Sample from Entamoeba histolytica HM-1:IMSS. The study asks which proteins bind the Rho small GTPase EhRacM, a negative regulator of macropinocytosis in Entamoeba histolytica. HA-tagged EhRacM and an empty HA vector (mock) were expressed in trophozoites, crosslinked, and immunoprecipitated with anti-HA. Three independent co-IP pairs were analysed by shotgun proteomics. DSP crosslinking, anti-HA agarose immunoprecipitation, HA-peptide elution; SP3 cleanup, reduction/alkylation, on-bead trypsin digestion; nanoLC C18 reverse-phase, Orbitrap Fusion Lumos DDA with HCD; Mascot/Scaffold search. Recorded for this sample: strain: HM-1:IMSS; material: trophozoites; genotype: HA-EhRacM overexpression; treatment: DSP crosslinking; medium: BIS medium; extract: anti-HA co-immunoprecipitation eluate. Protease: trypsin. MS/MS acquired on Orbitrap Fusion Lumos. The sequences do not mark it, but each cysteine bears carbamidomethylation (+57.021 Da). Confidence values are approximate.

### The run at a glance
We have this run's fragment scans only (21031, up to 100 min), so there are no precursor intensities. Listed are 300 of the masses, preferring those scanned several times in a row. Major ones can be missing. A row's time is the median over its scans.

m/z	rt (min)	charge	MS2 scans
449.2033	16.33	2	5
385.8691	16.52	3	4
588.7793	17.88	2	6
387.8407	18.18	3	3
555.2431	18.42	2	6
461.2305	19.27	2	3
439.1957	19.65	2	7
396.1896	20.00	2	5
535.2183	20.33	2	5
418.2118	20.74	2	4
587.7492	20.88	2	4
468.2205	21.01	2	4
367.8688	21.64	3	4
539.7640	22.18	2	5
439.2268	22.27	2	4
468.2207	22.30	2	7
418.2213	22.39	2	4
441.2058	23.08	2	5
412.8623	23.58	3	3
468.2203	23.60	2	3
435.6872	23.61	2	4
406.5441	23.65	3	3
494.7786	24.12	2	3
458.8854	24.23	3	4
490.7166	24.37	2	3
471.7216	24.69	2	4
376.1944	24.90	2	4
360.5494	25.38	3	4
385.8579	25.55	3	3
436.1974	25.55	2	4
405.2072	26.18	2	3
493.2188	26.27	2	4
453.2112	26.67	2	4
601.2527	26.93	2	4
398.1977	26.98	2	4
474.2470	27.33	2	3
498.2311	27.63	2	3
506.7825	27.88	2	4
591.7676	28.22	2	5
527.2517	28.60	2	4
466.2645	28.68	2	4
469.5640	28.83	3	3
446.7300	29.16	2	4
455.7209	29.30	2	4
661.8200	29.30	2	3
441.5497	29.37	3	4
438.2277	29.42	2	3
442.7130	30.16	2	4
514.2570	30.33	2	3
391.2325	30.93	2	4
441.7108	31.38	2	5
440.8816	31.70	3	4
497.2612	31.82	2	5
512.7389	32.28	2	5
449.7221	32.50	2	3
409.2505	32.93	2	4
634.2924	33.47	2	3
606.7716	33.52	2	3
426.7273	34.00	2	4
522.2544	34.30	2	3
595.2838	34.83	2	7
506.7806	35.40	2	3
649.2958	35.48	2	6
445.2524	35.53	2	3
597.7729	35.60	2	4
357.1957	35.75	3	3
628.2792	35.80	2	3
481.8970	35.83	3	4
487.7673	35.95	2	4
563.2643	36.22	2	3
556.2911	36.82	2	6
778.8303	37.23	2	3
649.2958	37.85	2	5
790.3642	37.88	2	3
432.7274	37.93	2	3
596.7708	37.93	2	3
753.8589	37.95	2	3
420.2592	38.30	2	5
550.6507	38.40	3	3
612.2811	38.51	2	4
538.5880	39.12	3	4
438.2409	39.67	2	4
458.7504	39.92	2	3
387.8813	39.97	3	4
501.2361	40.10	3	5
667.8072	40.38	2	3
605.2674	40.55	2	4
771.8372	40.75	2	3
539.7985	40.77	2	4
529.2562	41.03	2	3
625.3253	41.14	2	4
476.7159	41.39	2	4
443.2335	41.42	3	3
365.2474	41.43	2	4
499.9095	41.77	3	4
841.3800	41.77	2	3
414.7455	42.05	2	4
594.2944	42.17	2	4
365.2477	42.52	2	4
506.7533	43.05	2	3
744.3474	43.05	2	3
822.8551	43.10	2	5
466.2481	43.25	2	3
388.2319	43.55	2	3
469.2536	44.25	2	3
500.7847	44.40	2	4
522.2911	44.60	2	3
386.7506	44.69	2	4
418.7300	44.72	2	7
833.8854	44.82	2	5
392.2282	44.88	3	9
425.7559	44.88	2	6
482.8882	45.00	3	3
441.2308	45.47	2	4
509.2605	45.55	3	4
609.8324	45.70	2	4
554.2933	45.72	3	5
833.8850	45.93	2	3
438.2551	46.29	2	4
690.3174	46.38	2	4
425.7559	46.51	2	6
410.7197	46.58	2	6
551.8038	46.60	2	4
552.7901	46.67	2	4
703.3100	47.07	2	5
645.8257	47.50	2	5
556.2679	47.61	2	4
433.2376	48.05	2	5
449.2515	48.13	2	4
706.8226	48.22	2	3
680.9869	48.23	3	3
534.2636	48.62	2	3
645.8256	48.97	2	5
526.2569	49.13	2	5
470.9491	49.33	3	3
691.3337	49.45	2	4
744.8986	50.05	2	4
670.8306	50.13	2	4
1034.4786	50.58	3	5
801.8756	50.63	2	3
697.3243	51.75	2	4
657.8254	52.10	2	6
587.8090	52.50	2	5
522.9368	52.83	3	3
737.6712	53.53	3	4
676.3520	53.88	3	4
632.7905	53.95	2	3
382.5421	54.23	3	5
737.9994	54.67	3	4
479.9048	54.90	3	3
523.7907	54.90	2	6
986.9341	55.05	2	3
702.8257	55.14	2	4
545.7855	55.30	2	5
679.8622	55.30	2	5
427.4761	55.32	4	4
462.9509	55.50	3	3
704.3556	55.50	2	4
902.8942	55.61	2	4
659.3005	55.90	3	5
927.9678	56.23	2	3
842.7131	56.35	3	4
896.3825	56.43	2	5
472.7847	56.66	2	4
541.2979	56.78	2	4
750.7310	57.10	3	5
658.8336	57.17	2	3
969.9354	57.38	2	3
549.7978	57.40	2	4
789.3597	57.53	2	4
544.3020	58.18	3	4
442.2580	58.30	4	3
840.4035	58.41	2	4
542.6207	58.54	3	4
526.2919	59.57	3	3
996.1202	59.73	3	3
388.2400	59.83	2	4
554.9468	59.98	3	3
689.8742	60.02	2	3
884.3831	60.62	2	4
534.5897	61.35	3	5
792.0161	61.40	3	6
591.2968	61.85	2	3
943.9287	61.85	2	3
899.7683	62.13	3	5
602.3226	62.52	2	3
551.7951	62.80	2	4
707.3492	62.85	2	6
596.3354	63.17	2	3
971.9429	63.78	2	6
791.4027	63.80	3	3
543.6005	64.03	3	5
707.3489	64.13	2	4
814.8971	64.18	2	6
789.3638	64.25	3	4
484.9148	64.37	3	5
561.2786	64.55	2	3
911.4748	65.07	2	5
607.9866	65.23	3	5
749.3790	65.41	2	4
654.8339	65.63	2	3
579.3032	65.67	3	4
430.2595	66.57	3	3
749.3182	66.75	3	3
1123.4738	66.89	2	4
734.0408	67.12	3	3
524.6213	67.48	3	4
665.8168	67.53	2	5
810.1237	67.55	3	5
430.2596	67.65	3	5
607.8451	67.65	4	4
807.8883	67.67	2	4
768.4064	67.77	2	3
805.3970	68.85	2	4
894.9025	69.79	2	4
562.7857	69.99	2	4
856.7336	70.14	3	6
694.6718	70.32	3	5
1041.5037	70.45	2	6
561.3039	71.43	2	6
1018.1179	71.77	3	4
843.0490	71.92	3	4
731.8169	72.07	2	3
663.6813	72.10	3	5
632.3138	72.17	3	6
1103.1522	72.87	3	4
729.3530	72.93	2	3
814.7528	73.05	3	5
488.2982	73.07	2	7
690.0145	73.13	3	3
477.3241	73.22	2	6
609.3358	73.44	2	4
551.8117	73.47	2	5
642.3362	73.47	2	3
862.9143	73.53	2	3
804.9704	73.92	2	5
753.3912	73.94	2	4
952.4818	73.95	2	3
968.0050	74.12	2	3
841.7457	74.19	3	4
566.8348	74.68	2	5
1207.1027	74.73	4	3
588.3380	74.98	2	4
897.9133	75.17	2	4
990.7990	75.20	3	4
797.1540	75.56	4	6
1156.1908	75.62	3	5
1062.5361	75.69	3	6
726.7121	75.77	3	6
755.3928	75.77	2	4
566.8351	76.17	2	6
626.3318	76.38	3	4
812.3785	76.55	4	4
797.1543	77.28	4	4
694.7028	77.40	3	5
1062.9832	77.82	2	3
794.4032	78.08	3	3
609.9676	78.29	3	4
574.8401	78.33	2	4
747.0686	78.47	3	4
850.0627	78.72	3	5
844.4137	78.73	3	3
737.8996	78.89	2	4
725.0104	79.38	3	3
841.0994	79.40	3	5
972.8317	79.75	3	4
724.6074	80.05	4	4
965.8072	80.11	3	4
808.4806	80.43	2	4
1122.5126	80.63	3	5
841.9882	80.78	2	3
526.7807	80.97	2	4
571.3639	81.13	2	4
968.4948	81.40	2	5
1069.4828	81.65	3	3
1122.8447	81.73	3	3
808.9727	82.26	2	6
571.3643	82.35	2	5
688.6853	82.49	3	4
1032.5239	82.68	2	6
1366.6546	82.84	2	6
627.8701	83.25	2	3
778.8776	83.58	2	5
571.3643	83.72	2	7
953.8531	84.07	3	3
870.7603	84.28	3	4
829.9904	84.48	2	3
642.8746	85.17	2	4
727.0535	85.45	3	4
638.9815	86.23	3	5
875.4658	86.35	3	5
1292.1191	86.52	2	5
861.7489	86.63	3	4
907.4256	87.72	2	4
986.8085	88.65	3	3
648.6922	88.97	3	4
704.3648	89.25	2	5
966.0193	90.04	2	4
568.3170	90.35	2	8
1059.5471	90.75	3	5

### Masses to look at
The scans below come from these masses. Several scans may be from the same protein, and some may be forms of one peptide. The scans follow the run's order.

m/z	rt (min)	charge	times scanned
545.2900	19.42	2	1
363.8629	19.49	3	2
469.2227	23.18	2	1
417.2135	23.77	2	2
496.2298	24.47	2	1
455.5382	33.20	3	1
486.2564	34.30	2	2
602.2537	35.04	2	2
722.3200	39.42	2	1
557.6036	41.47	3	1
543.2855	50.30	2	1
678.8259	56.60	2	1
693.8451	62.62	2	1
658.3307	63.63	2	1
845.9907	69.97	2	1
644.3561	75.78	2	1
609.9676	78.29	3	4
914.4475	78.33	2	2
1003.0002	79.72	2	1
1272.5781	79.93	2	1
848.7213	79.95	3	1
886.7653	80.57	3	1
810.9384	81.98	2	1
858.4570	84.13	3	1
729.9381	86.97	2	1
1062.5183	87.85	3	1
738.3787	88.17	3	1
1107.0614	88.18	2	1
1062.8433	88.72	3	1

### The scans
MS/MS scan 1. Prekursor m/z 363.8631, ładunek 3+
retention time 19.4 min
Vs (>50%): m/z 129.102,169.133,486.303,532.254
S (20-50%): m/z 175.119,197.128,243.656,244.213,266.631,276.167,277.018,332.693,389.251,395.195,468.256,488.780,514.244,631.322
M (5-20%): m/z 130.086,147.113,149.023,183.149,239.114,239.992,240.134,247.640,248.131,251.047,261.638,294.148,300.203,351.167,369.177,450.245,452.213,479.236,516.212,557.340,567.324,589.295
Labelled peaks:
y1 +R 175.119
y2 +T 276.167
y3 +I 389.251
y4 +P 486.303
y4 2+ 243.656
y5 +A 557.340
b6 2+ 351.167
b2-NH3 240.134
b3-NH3 369.177
b4-NH3 516.212
Possible peptides:
1) QKEM[Oxidation]APITR, 99%

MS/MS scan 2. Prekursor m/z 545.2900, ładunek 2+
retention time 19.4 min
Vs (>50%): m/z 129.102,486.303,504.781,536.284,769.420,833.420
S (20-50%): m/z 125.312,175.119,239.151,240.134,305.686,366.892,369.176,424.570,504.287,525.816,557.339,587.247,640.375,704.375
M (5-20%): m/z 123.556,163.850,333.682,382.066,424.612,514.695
The same neutral mass as scan 1, at another charge and at about the same time. Recurring here: scan 1's y1, y4 and y5.
Labelled peaks:
y1 +R 175.119
y4 +PIT 486.303
y5 +A 557.339
y6 +M[Oxidation] 704.375
y7 +E 833.420
y6-CH4SO 640.375
y7-CH4SO 769.420
b2-H2O 239.151
b2-NH3 240.134
b3-NH3 369.176
b5-NH3 587.247
prec-H2O 2+ 536.284
Possible peptides:
1) QKEM[Oxidation]APITR, 99%

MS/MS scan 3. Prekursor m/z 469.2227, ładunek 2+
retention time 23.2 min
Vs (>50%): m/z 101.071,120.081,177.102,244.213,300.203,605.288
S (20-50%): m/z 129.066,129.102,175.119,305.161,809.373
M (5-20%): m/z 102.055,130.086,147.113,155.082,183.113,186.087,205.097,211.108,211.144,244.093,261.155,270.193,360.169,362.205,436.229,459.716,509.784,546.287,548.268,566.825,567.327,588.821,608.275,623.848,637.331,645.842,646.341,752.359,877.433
Labelled peaks:
y1 +K 147.113
y2 +N 261.155
y3 +T 362.205
y5 +GE 548.268
y6 +G 605.288
y7 +F 752.359
y8 +G 809.373
b2 +GA 129.066
b3 +G 186.087
y1-H2O 129.102
y1-NH3 130.086
a2 101.071
int. GF-CO 177.102
int. GF 205.097
int. GGE 244.093
imm(E) 102.055
imm(F) 120.081
Possible peptides:
1) GAGFGGETNK, 99%

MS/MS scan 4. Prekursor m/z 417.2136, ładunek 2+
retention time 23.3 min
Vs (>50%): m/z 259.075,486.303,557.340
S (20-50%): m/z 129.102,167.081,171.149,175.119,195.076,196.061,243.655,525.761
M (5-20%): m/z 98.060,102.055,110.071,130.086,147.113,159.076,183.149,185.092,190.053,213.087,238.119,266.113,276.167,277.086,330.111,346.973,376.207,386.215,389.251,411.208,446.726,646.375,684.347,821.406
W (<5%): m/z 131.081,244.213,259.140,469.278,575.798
Compared with scan 2, the neutral mass is about 256.15 Da lighter. Shared peaks include scan 2's y1, y4 and y5.
Labelled peaks:
y1 +R 175.119
y2 +T 276.167
y3 +I 389.251
y4 +P 486.303
y4 2+ 243.655
y5 +A 557.340
b2 +EM[Oxidation] 277.086
y2-NH3 259.140
y4-NH3 469.278
b2-CH4SO 213.087
b2-H2O 259.075
b3-H2O 330.111
a1 102.055
Possible peptides:
1) EM[Oxidation]APITR, 99%

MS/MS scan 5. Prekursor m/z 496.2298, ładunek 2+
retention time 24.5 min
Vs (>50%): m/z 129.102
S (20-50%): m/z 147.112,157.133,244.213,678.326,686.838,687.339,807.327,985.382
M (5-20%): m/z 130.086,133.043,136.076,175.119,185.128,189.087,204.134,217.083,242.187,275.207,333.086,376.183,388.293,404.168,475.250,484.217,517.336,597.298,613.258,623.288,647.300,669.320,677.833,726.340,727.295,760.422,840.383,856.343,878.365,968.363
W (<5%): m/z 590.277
Labelled peaks:
y1 +K 147.112
y2 +G 204.134
y4 +GD 376.183
y5 +V 475.250
y6 +D 590.277
y7 +G 647.300
y8 +C 807.327
y8 2+ 404.168
y9 +A 878.365
b2 +LA 185.128
y1-H2O 129.102
y1-NH3 130.086
a2 157.133
int. CGD 333.086
imm(C(cam)) 133.043
Possible peptides:
1) LACGDVGDGK, 99%

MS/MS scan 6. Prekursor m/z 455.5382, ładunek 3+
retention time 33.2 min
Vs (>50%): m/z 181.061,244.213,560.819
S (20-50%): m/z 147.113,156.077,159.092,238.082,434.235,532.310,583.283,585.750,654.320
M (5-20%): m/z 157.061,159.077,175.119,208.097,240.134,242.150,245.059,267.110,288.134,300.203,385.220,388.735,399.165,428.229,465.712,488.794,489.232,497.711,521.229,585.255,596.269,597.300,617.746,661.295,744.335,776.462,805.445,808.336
Labelled peaks:
y1 +K 147.113
y3 +TH 385.220
y5 +EM[Oxidation] 661.295
y6 +M[Oxidation] 808.336
y7 2+ +W 497.711
b2 +LQ 242.150
y5-CH4SO 597.300
y6-CH4SO 744.335
y7-CH4SO 2+ 465.712
y9-NH3 2+ 617.746
imm(W) 159.092
Possible peptides:
1) LQEWM[Oxidation]EM[Oxidation]THK, 99%

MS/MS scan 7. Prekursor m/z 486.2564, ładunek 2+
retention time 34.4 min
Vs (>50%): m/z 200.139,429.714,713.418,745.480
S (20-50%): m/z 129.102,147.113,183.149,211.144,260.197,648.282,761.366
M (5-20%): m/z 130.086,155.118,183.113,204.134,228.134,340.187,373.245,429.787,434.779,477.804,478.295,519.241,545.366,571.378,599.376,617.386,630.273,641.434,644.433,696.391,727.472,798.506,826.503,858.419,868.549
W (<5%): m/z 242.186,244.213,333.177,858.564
Labelled peaks:
y1 +K 147.113
y2 +G 204.134
y3 +E 333.177
y5 +GE 519.241
y6 +E 648.282
y7 +I 761.366
y8 +P 858.419
y8 2+ 429.714
b2 +LP 211.144
y1-H2O 129.102
y1-NH3 130.086
y6-H2O 630.273
a2 183.149
int. PIE 340.187
Possible peptides:
1) LPIEGEEGK, 99%

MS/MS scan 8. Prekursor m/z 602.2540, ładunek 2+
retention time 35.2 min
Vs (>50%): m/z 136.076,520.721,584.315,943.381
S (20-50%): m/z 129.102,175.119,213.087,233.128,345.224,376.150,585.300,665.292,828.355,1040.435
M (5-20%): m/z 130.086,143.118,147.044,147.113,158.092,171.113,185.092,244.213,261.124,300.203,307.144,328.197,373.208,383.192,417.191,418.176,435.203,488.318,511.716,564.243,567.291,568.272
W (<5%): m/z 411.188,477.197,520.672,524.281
Labelled peaks:
y1 +K 147.113
y2 +C 307.144
y3 +Q 435.203
y4 +E 564.243
y5 +T 665.292
y6 +Y 828.355
y7 +D 943.381
y8 +P 1040.435
y8 2+ 520.721
b2 +YP 261.124
b3 +D 376.150
y1-H2O 129.102
y1-NH3 130.086
y3-H2O 417.191
y3-NH3 418.176
y8-H2O 2+ 511.716
a2 233.128
int. PD-CO 185.092
int. PD 213.087
int. PDYT 477.197
imm(Y) 136.076
Possible peptides:
1) YPDYTEQCK, 99%

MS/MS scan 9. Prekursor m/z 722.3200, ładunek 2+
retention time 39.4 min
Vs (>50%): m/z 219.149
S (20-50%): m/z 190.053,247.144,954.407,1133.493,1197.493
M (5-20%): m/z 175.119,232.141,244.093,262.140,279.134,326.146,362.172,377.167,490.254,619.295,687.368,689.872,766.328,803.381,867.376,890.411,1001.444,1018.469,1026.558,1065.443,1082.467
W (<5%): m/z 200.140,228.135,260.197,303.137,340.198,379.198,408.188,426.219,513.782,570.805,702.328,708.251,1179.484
Labelled peaks:
y2 +DK 262.140
y3 +D 377.167
y4 +L 490.254
y5 +E 619.295
y6 +M[Oxidation] 766.328
y7 +T 867.376
y8 +S 954.407
y9 +Q 1082.467
y10 +D 1197.493
b2 +FV 247.144
b3 +D 362.172
y6-CH4SO 702.328
y7-CH4SO 803.381
y8-CH4SO 890.411
y9-CH4SO 1018.469
y9-NH3 1065.443
y10-CH4SO 1133.493
y10-H2O 1179.484
a2 219.149
int. DQ 244.093
Possible peptides:
1) FVDQSTM[Oxidation]ELDDK, 99%

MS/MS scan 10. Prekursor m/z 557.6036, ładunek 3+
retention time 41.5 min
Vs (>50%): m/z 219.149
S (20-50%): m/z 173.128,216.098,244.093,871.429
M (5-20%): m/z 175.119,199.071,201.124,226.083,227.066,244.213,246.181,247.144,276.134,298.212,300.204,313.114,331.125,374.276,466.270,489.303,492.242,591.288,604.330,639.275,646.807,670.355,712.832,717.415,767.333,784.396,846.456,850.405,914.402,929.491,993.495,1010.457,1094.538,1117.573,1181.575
Against scan 9, the neutral mass is about 227.16 Da heavier. The peaks in common include scan 9's b2. Moved by the same mass: scan 9's y2 to 489.303 (y4 here), y3 to 604.330 (y5 here), y4 to 717.415 (y6 here), y5 to 846.456 (y7 here), y6 to 993.495 (y8 here).
Labelled peaks:
y2 +VK 246.181
y3 +K 374.276
y4 +D 489.303
y5 +D 604.330
y6 +L 717.415
y7 +E 846.456
y8 +M[Oxidation] 993.495
y9 +T 1094.538
y10 +S 1181.575
y10 2+ 591.288
y12 2+ +DQ 712.832
b2 +FV 247.144
y8-CH4SO 929.491
y10-CH4SO 1117.573
y11-NH3 2+ 646.807
a2 219.149
int. QS 216.098
Possible peptides:
1) FVDQSTM[Oxidation]ELDDKVK, 99%
Probably mixed in: NESNGFGYVK (2+, m/z 557.76): b2 244.093, b3 331.125, y4 466.270, y6 670.355, y7 784.396, y8 871.429

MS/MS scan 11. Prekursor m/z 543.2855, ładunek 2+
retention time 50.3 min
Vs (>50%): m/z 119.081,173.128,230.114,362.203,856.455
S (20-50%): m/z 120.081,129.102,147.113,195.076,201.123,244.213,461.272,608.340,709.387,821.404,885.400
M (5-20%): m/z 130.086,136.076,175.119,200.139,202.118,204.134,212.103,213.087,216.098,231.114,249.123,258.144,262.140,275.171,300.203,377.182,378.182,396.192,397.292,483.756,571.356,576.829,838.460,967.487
Labelled peaks:
y1 +K 147.113
y2 +Q 275.171
y3 +S 362.203
y4 +V 461.272
y5 +F 608.340
y6 +T 709.387
y7 +F 856.455
b2 +TQ 230.114
b3 +F 377.182
y1-H2O 129.102
y1-NH3 130.086
y2-NH3 258.144
y8-NH3 967.487
y8-H2O 2+ 483.756
b2-H2O 212.103
b2-NH3 213.087
a2 202.118
int. SQ 216.098
int. FT-H2O 231.114
int. FT 249.123
int. FTF-H2O 378.182
int. FTF 396.192
imm(F) 120.081
Possible peptides:
1) TQFTFVSQK, 99%

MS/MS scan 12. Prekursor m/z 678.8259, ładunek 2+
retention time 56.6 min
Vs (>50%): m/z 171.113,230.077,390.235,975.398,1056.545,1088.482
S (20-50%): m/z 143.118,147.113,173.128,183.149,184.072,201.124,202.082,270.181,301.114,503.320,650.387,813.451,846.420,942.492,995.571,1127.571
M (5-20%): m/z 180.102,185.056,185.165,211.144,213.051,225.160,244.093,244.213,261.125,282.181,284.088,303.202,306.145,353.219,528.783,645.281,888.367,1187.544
Labelled peaks:
y1 +K 147.113
y3 +GV 303.202
y4 +S 390.235
y5 +I 503.320
y6 +F 650.387
y7 +Y 813.451
y8 +E 942.492
y9 +N 1056.545
y10 +A 1127.571
b2 +ND 230.077
b3 +A 301.114
b2-NH3 213.051
b3-NH3 284.088
a2 202.082
int. IS-CO 173.128
int. IS 201.124
int. NE 244.093
Possible peptides:
1) NDANEYFISGVK, 99%

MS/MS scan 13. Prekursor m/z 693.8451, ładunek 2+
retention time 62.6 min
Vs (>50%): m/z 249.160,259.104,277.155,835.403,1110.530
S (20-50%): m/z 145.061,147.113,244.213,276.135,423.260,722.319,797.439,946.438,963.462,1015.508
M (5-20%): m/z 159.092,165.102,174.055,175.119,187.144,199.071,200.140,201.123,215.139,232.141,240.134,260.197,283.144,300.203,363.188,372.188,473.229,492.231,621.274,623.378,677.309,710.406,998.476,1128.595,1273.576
Labelled peaks:
y1 +K 147.113
y3 +SE 363.188
y4 +E 492.231
y5 +E 621.274
y6 +T 722.319
y7 +L 835.403
y8 +Q 963.462
y9 +F 1110.530
b2 +LY 277.155
y8-NH3 946.438
y8-H2O 2+ 473.229
a2 249.160
int. LT-CO 187.144
int. LT 215.139
int. FQ 276.135
Possible peptides:
1) LYFQLTEESEK, 99%

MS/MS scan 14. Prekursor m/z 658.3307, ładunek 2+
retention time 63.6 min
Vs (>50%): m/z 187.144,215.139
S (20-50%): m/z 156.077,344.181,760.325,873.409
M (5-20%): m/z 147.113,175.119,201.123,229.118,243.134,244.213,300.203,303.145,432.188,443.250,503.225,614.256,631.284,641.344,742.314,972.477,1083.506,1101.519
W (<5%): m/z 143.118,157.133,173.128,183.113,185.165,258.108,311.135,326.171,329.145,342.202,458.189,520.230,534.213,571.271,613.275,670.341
Labelled peaks:
y1 +H 156.077
y2 +F 303.145
y3 +E 432.188
y4 +A 503.225
y5 +Q 631.284
y6 +E 760.325
y7 +I 873.409
y8 +V 972.477
y9 +E 1101.519
b2 +TL 215.139
b3 +E 344.181
b4 +V 443.250
y5-H2O 613.275
y5-NH3 614.256
y6-H2O 742.314
y9-H2O 1083.506
b3-H2O 326.171
a2 187.144
int. EV-CO 201.123
int. EV 229.118
int. LE 243.134
int. EQ 258.108
int. EQA-H2O 311.135
int. EQA 329.145
int. LEV 342.202
int. EQAE 458.189
Possible peptides:
1) TLEVIEQAEFH, 99%

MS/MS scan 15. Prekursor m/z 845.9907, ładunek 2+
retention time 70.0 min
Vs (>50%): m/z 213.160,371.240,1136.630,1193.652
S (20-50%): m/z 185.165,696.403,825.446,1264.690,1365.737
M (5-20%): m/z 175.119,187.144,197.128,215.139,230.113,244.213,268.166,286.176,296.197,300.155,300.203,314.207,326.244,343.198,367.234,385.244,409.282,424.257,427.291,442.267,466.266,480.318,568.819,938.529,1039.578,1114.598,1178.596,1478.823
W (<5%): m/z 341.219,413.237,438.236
Labelled peaks:
y1 +R 175.119
y3 +PV 371.240
y6 +PID 696.403
y7 +E 825.446
y8 +I 938.529
y9 +T 1039.578
y10 +P 1136.630
y10 2+ 568.819
y11 +G 1193.652
y12 +A 1264.690
y13 +T 1365.737
y14 +I 1478.823
b2 +IV 213.160
b3 +I 326.244
b4 +T 427.291
b4-H2O 409.282
b5-H2O 480.318
a2 185.165
int. IT-CO 187.144
int. PV 197.128
int. IT 215.139
int. TAG 230.113
int. ITA-H2O 268.166
int. ITA 286.176
int. VIT-H2O 296.197
int. VIT 314.207
int. ITAG 343.198
int. VITA 385.244
Possible peptides:
1) IVITAGPTIEPIDPVR, 99%

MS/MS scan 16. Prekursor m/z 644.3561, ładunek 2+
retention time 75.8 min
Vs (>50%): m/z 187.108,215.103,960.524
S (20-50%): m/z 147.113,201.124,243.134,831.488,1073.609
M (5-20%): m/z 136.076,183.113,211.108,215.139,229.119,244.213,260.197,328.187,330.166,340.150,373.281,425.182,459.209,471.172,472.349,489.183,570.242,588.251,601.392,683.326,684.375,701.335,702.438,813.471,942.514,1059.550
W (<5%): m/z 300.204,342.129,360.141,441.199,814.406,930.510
Labelled peaks:
y1 +K 147.113
y2 +L 260.197
y3 +L 373.281
y4 +V 472.349
y5 +E 601.392
y6 +T 702.438
y7 +E 831.488
y8 +E 960.524
y9 +I 1073.609
b2 +DV 215.103
b3 +I 328.187
y7-H2O 813.471
y8-H2O 942.514
a2 187.108
int. EV-CO 201.124
int. EV-H2O 211.108
int. IE-CO 215.139
int. EV 229.119
int. IE 243.134
int. TEV 330.166
int. EET-H2O 342.129
int. EET 360.141
int. ETEV 459.209
int. EETE 489.183
Possible peptides:
1) DVIEETEVLLK, 99%

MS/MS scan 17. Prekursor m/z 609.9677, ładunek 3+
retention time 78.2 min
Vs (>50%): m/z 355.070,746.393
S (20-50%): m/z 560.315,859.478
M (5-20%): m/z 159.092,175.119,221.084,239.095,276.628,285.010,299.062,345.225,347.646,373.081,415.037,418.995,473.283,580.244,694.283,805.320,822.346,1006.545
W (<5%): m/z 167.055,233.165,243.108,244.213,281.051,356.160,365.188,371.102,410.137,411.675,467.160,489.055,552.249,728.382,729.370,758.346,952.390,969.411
Labelled peaks:
y1 +R 175.119
y3 +GI 345.225
y4 +Q 473.283
y5 +S 560.315
y6 +W 746.393
y7 +I 859.478
y8 +F 1006.545
b3 +FDM[Oxidation] 410.137
b4 +G 467.160
b5 +L 580.244
b6 +N 694.283
b7 +Q 822.346
b8 +F 969.411
y6-H2O 728.382
y6-NH3 729.370
y6-NH3 2+ 365.188
b7-CH4SO 758.346
b7-NH3 805.320
b8-NH3 952.390
a5 552.249
int. NQ 243.108
imm(W) 159.092
Possible peptides:
1) FDM[Oxidation]GLNQFIWSQGIR, 99%

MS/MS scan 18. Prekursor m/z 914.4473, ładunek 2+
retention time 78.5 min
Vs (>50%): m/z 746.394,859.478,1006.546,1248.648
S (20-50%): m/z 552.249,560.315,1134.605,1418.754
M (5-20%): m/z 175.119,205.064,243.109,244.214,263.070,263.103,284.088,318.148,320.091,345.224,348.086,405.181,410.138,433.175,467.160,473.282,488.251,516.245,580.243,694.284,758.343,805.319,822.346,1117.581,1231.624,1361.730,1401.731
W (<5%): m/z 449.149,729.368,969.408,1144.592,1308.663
The same neutral mass as scan 17, in a different charge state and at about the same time. Shared peaks include that scan's b8, y1, y3, y4, y5, y6, y7 and y8.
Labelled peaks:
y1 +R 175.119
y3 +GI 345.224
y4 +Q 473.282
y5 +S 560.315
y6 +W 746.394
y7 +I 859.478
y8 +F 1006.546
y9 +Q 1134.605
y10 +N 1248.648
y11 +L 1361.730
y12 +G 1418.754
b2 +FD 263.103
b3 +M[Oxidation] 410.138
b4 +G 467.160
b5 +L 580.243
b6 +N 694.284
b7 +Q 822.346
b8 +F 969.408
y6-NH3 729.368
y9-NH3 1117.581
y10-NH3 1231.624
y12-NH3 1401.731
b4-H2O 449.149
b5-CH4SO 516.245
b7-CH4SO 758.343
b7-NH3 805.319
a5 552.249
int. M[Oxidation]G 205.064
int. NQ 243.109
int. DM[Oxidation] 263.070
int. M[Oxidation]GL 318.148
int. DM[Oxidation]G 320.091
int. DM[Oxidation]GL 433.175
Possible peptides:
1) FDM[Oxidation]GLNQFIWSQGIR, 99%

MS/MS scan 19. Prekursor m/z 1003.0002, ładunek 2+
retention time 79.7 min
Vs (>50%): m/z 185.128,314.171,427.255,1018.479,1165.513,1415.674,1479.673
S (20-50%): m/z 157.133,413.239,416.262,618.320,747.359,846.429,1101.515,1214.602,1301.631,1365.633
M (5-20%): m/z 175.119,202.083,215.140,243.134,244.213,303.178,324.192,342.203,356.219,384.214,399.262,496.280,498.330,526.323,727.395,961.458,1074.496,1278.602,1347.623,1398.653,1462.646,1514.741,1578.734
Labelled peaks:
y1 +R 175.119
y3 +GA 303.178
y4 +L 416.262
y6 +SD 618.320
y7 +E 747.359
y8 +V 846.429
y9 +D 961.458
y10 +G 1018.479
y11 +M[Oxidation] 1165.513
y12 +I 1278.602
y13 +S 1365.633
y14 +N 1479.673
y15 +V 1578.734
b2 +AI 185.128
b3 +E 314.171
b4 +L 427.255
b5 +V 526.323
b7 +NS 727.395
y11-CH4SO 1101.515
y12-CH4SO 1214.602
y13-CH4SO 1301.631
y13-H2O 1347.623
y14-CH4SO 1415.674
y14-NH3 1462.646
y15-CH4SO 1514.741
a2 157.133
a4 399.262
a5 498.330
int. NS 202.083
int. IE-CO 215.140
int. IE 243.134
int. ELV-H2O 324.192
int. ELV 342.203
int. IEL 356.219
Possible peptides:
1) AIELVNSIM[Oxidation]GDVESDLGAR, 99%

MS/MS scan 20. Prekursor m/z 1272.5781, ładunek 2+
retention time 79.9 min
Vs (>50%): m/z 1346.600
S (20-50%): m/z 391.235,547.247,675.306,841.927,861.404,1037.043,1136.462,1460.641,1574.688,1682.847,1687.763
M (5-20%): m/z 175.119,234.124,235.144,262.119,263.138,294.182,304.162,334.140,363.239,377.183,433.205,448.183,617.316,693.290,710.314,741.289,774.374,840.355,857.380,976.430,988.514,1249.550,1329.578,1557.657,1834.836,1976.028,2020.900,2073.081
Labelled peaks:
y1 +R 175.119
y2 +E 304.162
y3 +E 433.205
y4 +N 547.247
y5 +Q 675.306
y6 +V 774.374
y7 +S 861.404
y8 +D 976.430
y9 +C 1136.462
y10 +I 1249.550
y11 +P 1346.600
y12 +N 1460.641
y13 +N 1574.688
y14 +L 1687.763
y15 +F 1834.836
y17 +GE 2020.900
b2 +VY 263.138
b3 +N 377.183
b6 +FGE 710.314
b7 +F 857.380
y11-NH3 1329.578
y13-NH3 1557.657
b6-NH3 693.290
b7-NH3 840.355
a2 235.144
int. NF-CO 234.124
int. NF 262.119
int. FGE 334.140
int. NFGE 448.183
Possible peptides:
1) VYNFGEFLNNPICDSVQNEER, 99%

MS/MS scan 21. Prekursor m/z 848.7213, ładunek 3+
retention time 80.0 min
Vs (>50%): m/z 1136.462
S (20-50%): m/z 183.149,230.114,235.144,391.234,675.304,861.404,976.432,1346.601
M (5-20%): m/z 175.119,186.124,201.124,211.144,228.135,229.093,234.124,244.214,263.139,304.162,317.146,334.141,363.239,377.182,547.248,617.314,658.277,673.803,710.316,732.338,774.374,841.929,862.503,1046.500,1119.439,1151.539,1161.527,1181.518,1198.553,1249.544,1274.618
Same neutral mass as scan 20, at another charge and at about the same time. Shared peaks include that scan's y4, y5, y6, y7, y8, y9, y10 and y11.
Labelled peaks:
y1 +R 175.119
y2 +E 304.162
y4 +NE 547.248
y5 +Q 675.304
y6 +V 774.374
y7 +S 861.404
y8 +D 976.432
y9 +C 1136.462
y10 +I 1249.544
y11 +P 1346.601
y11 2+ 673.803
b2 +VY 263.139
b3 +N 377.182
b6 +FGE 710.316
b10 1198.553
y5-NH3 658.277
y9-NH3 1119.439
b10-NH3 1181.518
a2 235.144
int. PI-CO 183.149
int. PI 211.144
int. LN 228.135
int. NN 229.093
int. FGE 334.141
Possible peptides:
1) VYNFGEFLNNPICDSVQNEER, 99%
Probably mixed in: LTGVTPPPVPPLTIDSNIDQWQR (3+, m/z 848.79): y4 617.314, y5 732.338, b9 862.503, y8 1046.500, y9 1161.527, y10 1274.618

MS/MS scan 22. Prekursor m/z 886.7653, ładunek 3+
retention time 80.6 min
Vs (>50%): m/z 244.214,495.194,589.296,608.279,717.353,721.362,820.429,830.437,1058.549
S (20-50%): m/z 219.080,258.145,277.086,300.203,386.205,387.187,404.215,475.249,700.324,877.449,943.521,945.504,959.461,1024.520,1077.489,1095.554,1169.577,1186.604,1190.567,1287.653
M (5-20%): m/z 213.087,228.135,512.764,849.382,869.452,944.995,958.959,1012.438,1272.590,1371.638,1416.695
Labelled peaks:
y3 +QEK 404.215
y4 +A 475.249
y5 +N 589.296
y6 +Q 717.353
y7 +I 830.437
y8 +L 943.521
y9 +D 1058.549
y10 +Q 1186.604
y11 +T 1287.653
y12 +E 1416.695
b4 495.194
b5 +I 608.279
b6 +I 721.362
b7 +V 820.429
b8 +G 877.449
b9 +F 1024.520
b9 2+ 512.764
b10 +A 1095.554
b12 +M[Oxidation]E 1371.638
y2-H2O 258.145
y3-H2O 386.205
y3-NH3 387.187
y6-NH3 700.324
y10-NH3 1169.577
b15-H2O 2+ 849.382
int. AM[Oxidation] 219.080
int. M[Oxidation]E 277.086
Possible peptides:
1) NDHQIIVGFAM[Oxidation]ETQDLIQNAQEK, 99%

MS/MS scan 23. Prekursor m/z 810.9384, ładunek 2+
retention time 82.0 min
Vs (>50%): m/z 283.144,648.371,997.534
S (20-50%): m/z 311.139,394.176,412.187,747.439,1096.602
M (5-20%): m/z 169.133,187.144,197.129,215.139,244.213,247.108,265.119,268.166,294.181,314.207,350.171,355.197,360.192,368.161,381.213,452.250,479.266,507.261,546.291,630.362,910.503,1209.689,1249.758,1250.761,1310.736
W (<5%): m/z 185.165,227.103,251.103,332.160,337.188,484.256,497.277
Labelled peaks:
y2 +FK 294.181
y3 +S 381.213
y4 +A 452.250
y6 +PV 648.371
y7 +V 747.439
y8 +Y 910.503
y9 +S 997.534
y10 +V 1096.602
y11 +L 1209.689
y12 +T 1310.736
b2 +FY 311.139
b3 +T 412.187
y6-H2O 630.362
b3-H2O 394.176
b4-H2O 507.261
a2 283.144
int. VP-CO 169.133
int. TL-CO 187.144
int. VP 197.129
int. TL 215.139
int. YT-H2O 247.108
int. SY 251.103
int. YT 265.119
int. PVA 268.166
int. TLV 314.207
int. VSY-H2O 332.160
int. VSY 350.171
int. PVAS 355.197
int. YVP 360.192
Possible peptides:
1) FYTLVSYVPVASFK, 99%

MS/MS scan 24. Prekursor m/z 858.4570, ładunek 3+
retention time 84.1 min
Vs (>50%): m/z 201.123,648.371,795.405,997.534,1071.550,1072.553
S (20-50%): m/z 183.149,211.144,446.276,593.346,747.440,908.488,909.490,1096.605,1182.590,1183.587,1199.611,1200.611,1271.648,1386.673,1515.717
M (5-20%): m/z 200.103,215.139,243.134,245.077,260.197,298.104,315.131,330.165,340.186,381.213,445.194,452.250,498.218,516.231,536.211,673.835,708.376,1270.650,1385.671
Against scan 23, this peptide measures about 952.49 Da heavier. Recurring here: that scan's y3, y4, y6, y7, y9 and y10.
Labelled peaks:
y3 +SFK 381.213
y4 +A 452.250
y6 +PV 648.371
y7 +V 747.440
y9 +SY 997.534
y10 +V 1096.605
b2 +LP 211.144
b12-H2O 2+ 673.835
a2 183.149
int. PIE 340.186
Possible peptides:
1) LPIEGEEGKFYTLVSYVPVASFK, 90%
Probably mixed in: SLEDAQYISDFWLK (2+, m/z 857.92): b2 201.123, y2 260.197, b3 330.165, b4 445.194, y3 446.276, b5 516.231, y4 593.346, y5 708.376, y6 795.405, y7 908.488, y8 1071.550, y9 1199.611, y10 1270.650, y11 1385.671

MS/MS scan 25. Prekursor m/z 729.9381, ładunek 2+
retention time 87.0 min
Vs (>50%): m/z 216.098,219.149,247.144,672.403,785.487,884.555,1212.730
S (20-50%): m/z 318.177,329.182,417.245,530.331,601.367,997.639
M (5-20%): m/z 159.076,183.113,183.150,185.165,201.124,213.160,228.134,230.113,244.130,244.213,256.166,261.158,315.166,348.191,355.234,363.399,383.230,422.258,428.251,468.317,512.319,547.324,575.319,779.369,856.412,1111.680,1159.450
Labelled peaks:
y2 +NK 261.158
y3 +G 318.177
y4 +V 417.245
y5 +L 530.331
y6 +A 601.367
y7 +A 672.403
y8 +I 785.487
y9 +V 884.555
y10 +L 997.639
y11 +N 1111.680
y12 +T 1212.730
b2 +FV 247.144
b3 +T 348.191
b5 +NL 575.319
y2-NH3 244.130
a2 219.149
a5 547.324
int. VT-H2O 183.113
int. LV-CO 185.165
int. VT 201.124
int. LV 213.160
int. TN 216.098
int. NL 228.134
int. IAA 256.166
int. VTN 315.166
int. TNL 329.182
int. VIAA 355.234
int. VTNL 428.251
Possible peptides:
1) FVTNLVIAALVGNK, 99%

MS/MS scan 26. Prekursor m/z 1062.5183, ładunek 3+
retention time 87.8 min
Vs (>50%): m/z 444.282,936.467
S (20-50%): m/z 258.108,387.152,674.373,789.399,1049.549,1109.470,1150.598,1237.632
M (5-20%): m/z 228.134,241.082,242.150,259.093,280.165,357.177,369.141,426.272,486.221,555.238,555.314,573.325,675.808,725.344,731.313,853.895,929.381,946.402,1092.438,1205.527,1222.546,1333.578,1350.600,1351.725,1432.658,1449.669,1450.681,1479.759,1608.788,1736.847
Labelled peaks:
y4 444.282
y5 +E 573.325
y6 +T 674.373
y7 +D 789.399
y8 +F 936.467
y9 +L 1049.549
y10 +T 1150.598
y11 +S 1237.632
y13 +EL 1479.759
y14 +E 1608.788
y15 +Q 1736.847
b7 731.313
b9 +SQ 946.402
b10 +Y 1109.470
b11 +L 1222.546
b12 +Q 1350.600
b13 +V 1449.669
y4-H2O 426.272
y5-H2O 555.314
b9-NH3 929.381
b10-NH3 1092.438
b11-NH3 1205.527
b12-NH3 1333.578
b13-NH3 1432.658
int. IN 228.134
int. EE-H2O 241.082
int. LQ 242.150
int. QE 258.108
int. EE 259.093
int. VQE 357.177
int. QEE-H2O 369.141
int. QEE 387.152
int. VQEE 486.221
b13 M+1 1450.681
Possible peptides:
1) AINNGNM[Oxidation]SQYLQVQEELSTLFDTEPSLK, 99%

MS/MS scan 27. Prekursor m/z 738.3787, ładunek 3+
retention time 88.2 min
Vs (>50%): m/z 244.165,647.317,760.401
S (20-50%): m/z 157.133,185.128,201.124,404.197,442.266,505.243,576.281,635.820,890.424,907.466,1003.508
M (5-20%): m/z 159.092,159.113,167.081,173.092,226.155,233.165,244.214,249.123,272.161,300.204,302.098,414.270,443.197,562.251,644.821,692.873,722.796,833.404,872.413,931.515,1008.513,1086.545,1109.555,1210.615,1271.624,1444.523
Labelled peaks:
y2 +PK 244.165
y3 +C 404.197
y4 +T 505.243
y5 +A 576.281
y6 +A 647.317
y7 +L 760.401
y8 +F 907.466
y9 +T 1008.513
y10 +T 1109.555
y11 +T 1210.615
b2 +LA 185.128
b3 +S 272.161
b5 +GI 442.266
b9 890.424
b10 +L 1003.508
y2-H2O 226.155
b9-H2O 872.413
b11-H2O 1086.545
a2 157.133
a5 414.270
int. AT 173.092
int. TF 249.123
int. ADD 302.098
Possible peptides:
1) LASGIADDFLTTTFLAATCPK, 99%

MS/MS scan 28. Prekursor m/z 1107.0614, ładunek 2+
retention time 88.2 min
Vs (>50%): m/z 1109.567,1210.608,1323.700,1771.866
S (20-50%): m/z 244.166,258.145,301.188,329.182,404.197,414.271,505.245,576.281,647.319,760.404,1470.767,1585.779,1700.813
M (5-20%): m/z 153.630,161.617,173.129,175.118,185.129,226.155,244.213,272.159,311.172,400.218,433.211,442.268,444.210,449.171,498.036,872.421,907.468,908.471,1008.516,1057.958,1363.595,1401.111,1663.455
Same neutral mass as scan 27, at another charge and at about the same time. Shared peaks include scan 27's y4, y5, y6, y7, y8, y9, y10 and y11.
Labelled peaks:
y2 +PK 244.166
y3 +C 404.197
y4 +T 505.245
y5 +A 576.281
y6 +A 647.319
y7 +L 760.404
y8 +F 907.468
y9 +T 1008.516
y10 +T 1109.567
y11 +T 1210.608
y12 +L 1323.700
y13 +F 1470.767
y14 +D 1585.779
y15 +D 1700.813
y16 +A 1771.866
b2 +LA 185.129
b3 +S 272.159
b4 +G 329.182
b5 +I 442.268
y2-H2O 226.155
b4-H2O 311.172
b9-H2O 872.421
a4 301.188
a5 414.271
int. SGI 258.145
Possible peptides:
1) LASGIADDFLTTTFLAATCPK, 99%

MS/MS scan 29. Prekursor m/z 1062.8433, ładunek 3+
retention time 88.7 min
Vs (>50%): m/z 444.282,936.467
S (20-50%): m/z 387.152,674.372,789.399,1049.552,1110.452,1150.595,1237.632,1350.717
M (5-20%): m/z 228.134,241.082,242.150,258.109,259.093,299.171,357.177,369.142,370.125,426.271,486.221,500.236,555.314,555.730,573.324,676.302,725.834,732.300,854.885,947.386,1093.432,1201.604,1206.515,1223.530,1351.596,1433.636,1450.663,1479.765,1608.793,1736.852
Against scan 26, this peptide measures about 0.97 Da heavier. Shared peaks include that scan's y7, y8, y9, y10, y11, y13, y14 and y15. Moved by the same mass: that scan's b7 to 732.300, b9 to 947.386, b10 to 1110.452, b11 to 1223.530, b12 to 1351.596.
Labelled peaks:
y4 444.282
y5 +E 573.324
y6 +T 674.372
y7 +D 789.399
y8 +F 936.467
y9 +L 1049.552
y10 +T 1150.595
y11 +S 1237.632
y12 +L 1350.717
y13 +E 1479.765
y14 +E 1608.793
y15 +Q 1736.852
b3 +AIN 299.171
b7 732.300
b9 +SQ 947.386
b10 +Y 1110.452
b11 +L 1223.530
b12 +Q 1351.596
b13 +V 1450.663
y4-H2O 426.271
y5-H2O 555.314
b10-NH3 1093.432
b11-NH3 1206.515
b13-NH3 1433.636
int. IN 228.134
int. EE-H2O 241.082
int. LQ 242.150
int. QE 258.109
int. EE 259.093
int. VQE 357.177
int. QEE-H2O 369.142
int. QEE 387.152
int. VQEE 486.221
int. QEEL 500.236
Possible peptides:
1) AINN[Deamidated]GNM[Oxidation]SQYLQVQEELSTLFDTEPSLK, 80%
2) AINNGN[Deamidated]M[Oxidation]SQYLQVQEELSTLFDTEPSLK, 15%
Localization is not certain.

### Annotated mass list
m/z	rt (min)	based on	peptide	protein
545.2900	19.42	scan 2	QKEM[Oxidation]APITR	60S ribosomal protein L31, putative (C4LU13)
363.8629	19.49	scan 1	QKEM[Oxidation]APITR	60S ribosomal protein L31, putative (C4LU13)
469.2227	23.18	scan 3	GAGFGGETNK	Phosphopantothenoylcysteine decarboxylase/phosphopantothenate--cysteine ligase, putative (C4M1T0)
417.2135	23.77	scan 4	EM[Oxidation]APITR	60S ribosomal protein L31, putative (C4LU13)
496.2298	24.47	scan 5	LACGDVGDGK	Phosphopantothenoylcysteine decarboxylase/phosphopantothenate--cysteine ligase, putative (C4M1T0)
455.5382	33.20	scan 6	LQEWM[Oxidation]EM[Oxidation]THK	Proteasome regulatory subunit, putative (C4LVM7)
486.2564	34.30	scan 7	LPIEGEEGK	60S ribosomal protein L31, putative (C4LU13)
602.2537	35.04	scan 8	YPDYTEQCK	Proteasome regulatory subunit, putative (C4LVM7)
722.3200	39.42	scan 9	FVDQSTM[Oxidation]ELDDK	Proteasome regulatory subunit, putative (C4LVM7)
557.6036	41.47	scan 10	FVDQSTM[Oxidation]ELDDKVK	Proteasome regulatory subunit, putative (C4LVM7)
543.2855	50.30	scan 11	TQFTFVSQK	Proteasome regulatory subunit, putative (C4LVM7)
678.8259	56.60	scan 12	NDANEYFISGVK	Proteasome regulatory subunit, putative (C4LVM7)
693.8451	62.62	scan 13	LYFQLTEESEK	Proteasome regulatory subunit, putative (C4LVM7)
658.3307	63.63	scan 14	TLEVIEQAEFH	Proteasome regulatory subunit, putative (C4LVM7)
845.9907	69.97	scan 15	IVITAGPTIEPIDPVR	Phosphopantothenoylcysteine decarboxylase/phosphopantothenate--cysteine ligase, putative (C4M1T0)
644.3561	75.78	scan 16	DVIEETEVLLK	Phosphopantothenoylcysteine decarboxylase/phosphopantothenate--cysteine ligase, putative (C4M1T0)
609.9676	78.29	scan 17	FDM[Oxidation]GLNQFIWSQGIR	60S ribosomal protein L31, putative (C4LU13)
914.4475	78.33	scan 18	FDM[Oxidation]GLNQFIWSQGIR	60S ribosomal protein L31, putative (C4LU13)
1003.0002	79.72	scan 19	AIELVNSIM[Oxidation]GDVESDLGAR	Proteasome regulatory subunit, putative (C4LVM7)
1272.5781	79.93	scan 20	VYNFGEFLNNPICDSVQNEER	Proteasome regulatory subunit, putative (C4LVM7)
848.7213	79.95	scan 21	VYNFGEFLNNPICDSVQNEER	Proteasome regulatory subunit, putative (C4LVM7)
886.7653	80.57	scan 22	NDHQIIVGFAM[Oxidation]ETQDLIQNAQEK	Phosphopantothenoylcysteine decarboxylase/phosphopantothenate--cysteine ligase, putative (C4M1T0)
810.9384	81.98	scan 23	FYTLVSYVPVASFK	60S ribosomal protein L31, putative (C4LU13)
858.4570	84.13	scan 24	LPIEGEEGKFYTLVSYVPVASFK	60S ribosomal protein L31, putative (C4LU13)
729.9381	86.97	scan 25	FVTNLVIAALVGNK	Proteasome regulatory subunit, putative (C4LVM7)
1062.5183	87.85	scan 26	AINNGNM[Oxidation]SQYLQVQEELSTLFDTEPSLK	Proteasome regulatory subunit, putative (C4LVM7)
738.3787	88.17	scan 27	LASGIADDFLTTTFLAATCPK	Phosphopantothenoylcysteine decarboxylase/phosphopantothenate--cysteine ligase, putative (C4M1T0)
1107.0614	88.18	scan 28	LASGIADDFLTTTFLAATCPK	Phosphopantothenoylcysteine decarboxylase/phosphopantothenate--cysteine ligase, putative (C4M1T0)
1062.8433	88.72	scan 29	AINN[Deamidated]GNM[Oxidation]SQYLQVQEELSTLFDTEPSLK (site uncertain)	Proteasome regulatory subunit, putative (C4LVM7)

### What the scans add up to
- Scans 1, 2, 4, 7, 17, 18, 23 and 24: 6 peptides of 60S ribosomal protein L31, putative (EHI_068200, C4LU13). These scans cover residues 40-48, 89-103 and 116-138 of its 150 residues.
- Scans 3, 5, 15, 16, 22, 27 and 28: 6 peptides of Phosphopantothenoylcysteine decarboxylase/phosphopantothenate--cysteine ligase, putative (EHI_164490, C4M1T0). These scans cover residues 97-117, 155-164, 190-205, 314-336, 354-363 and 370-380 of its 397 residues.
- Scans 6, 8, 9, 10, 11, 12, 13, 14, 19, 20, 21, 25, 26 and 29: 12 peptides of Proteasome regulatory subunit, putative (EHI_103850, C4LVM7). These scans cover residues 13-21, 31-41, 91-109, 166-177, 181-229, 239-266 and 348-377 of its 377 residues.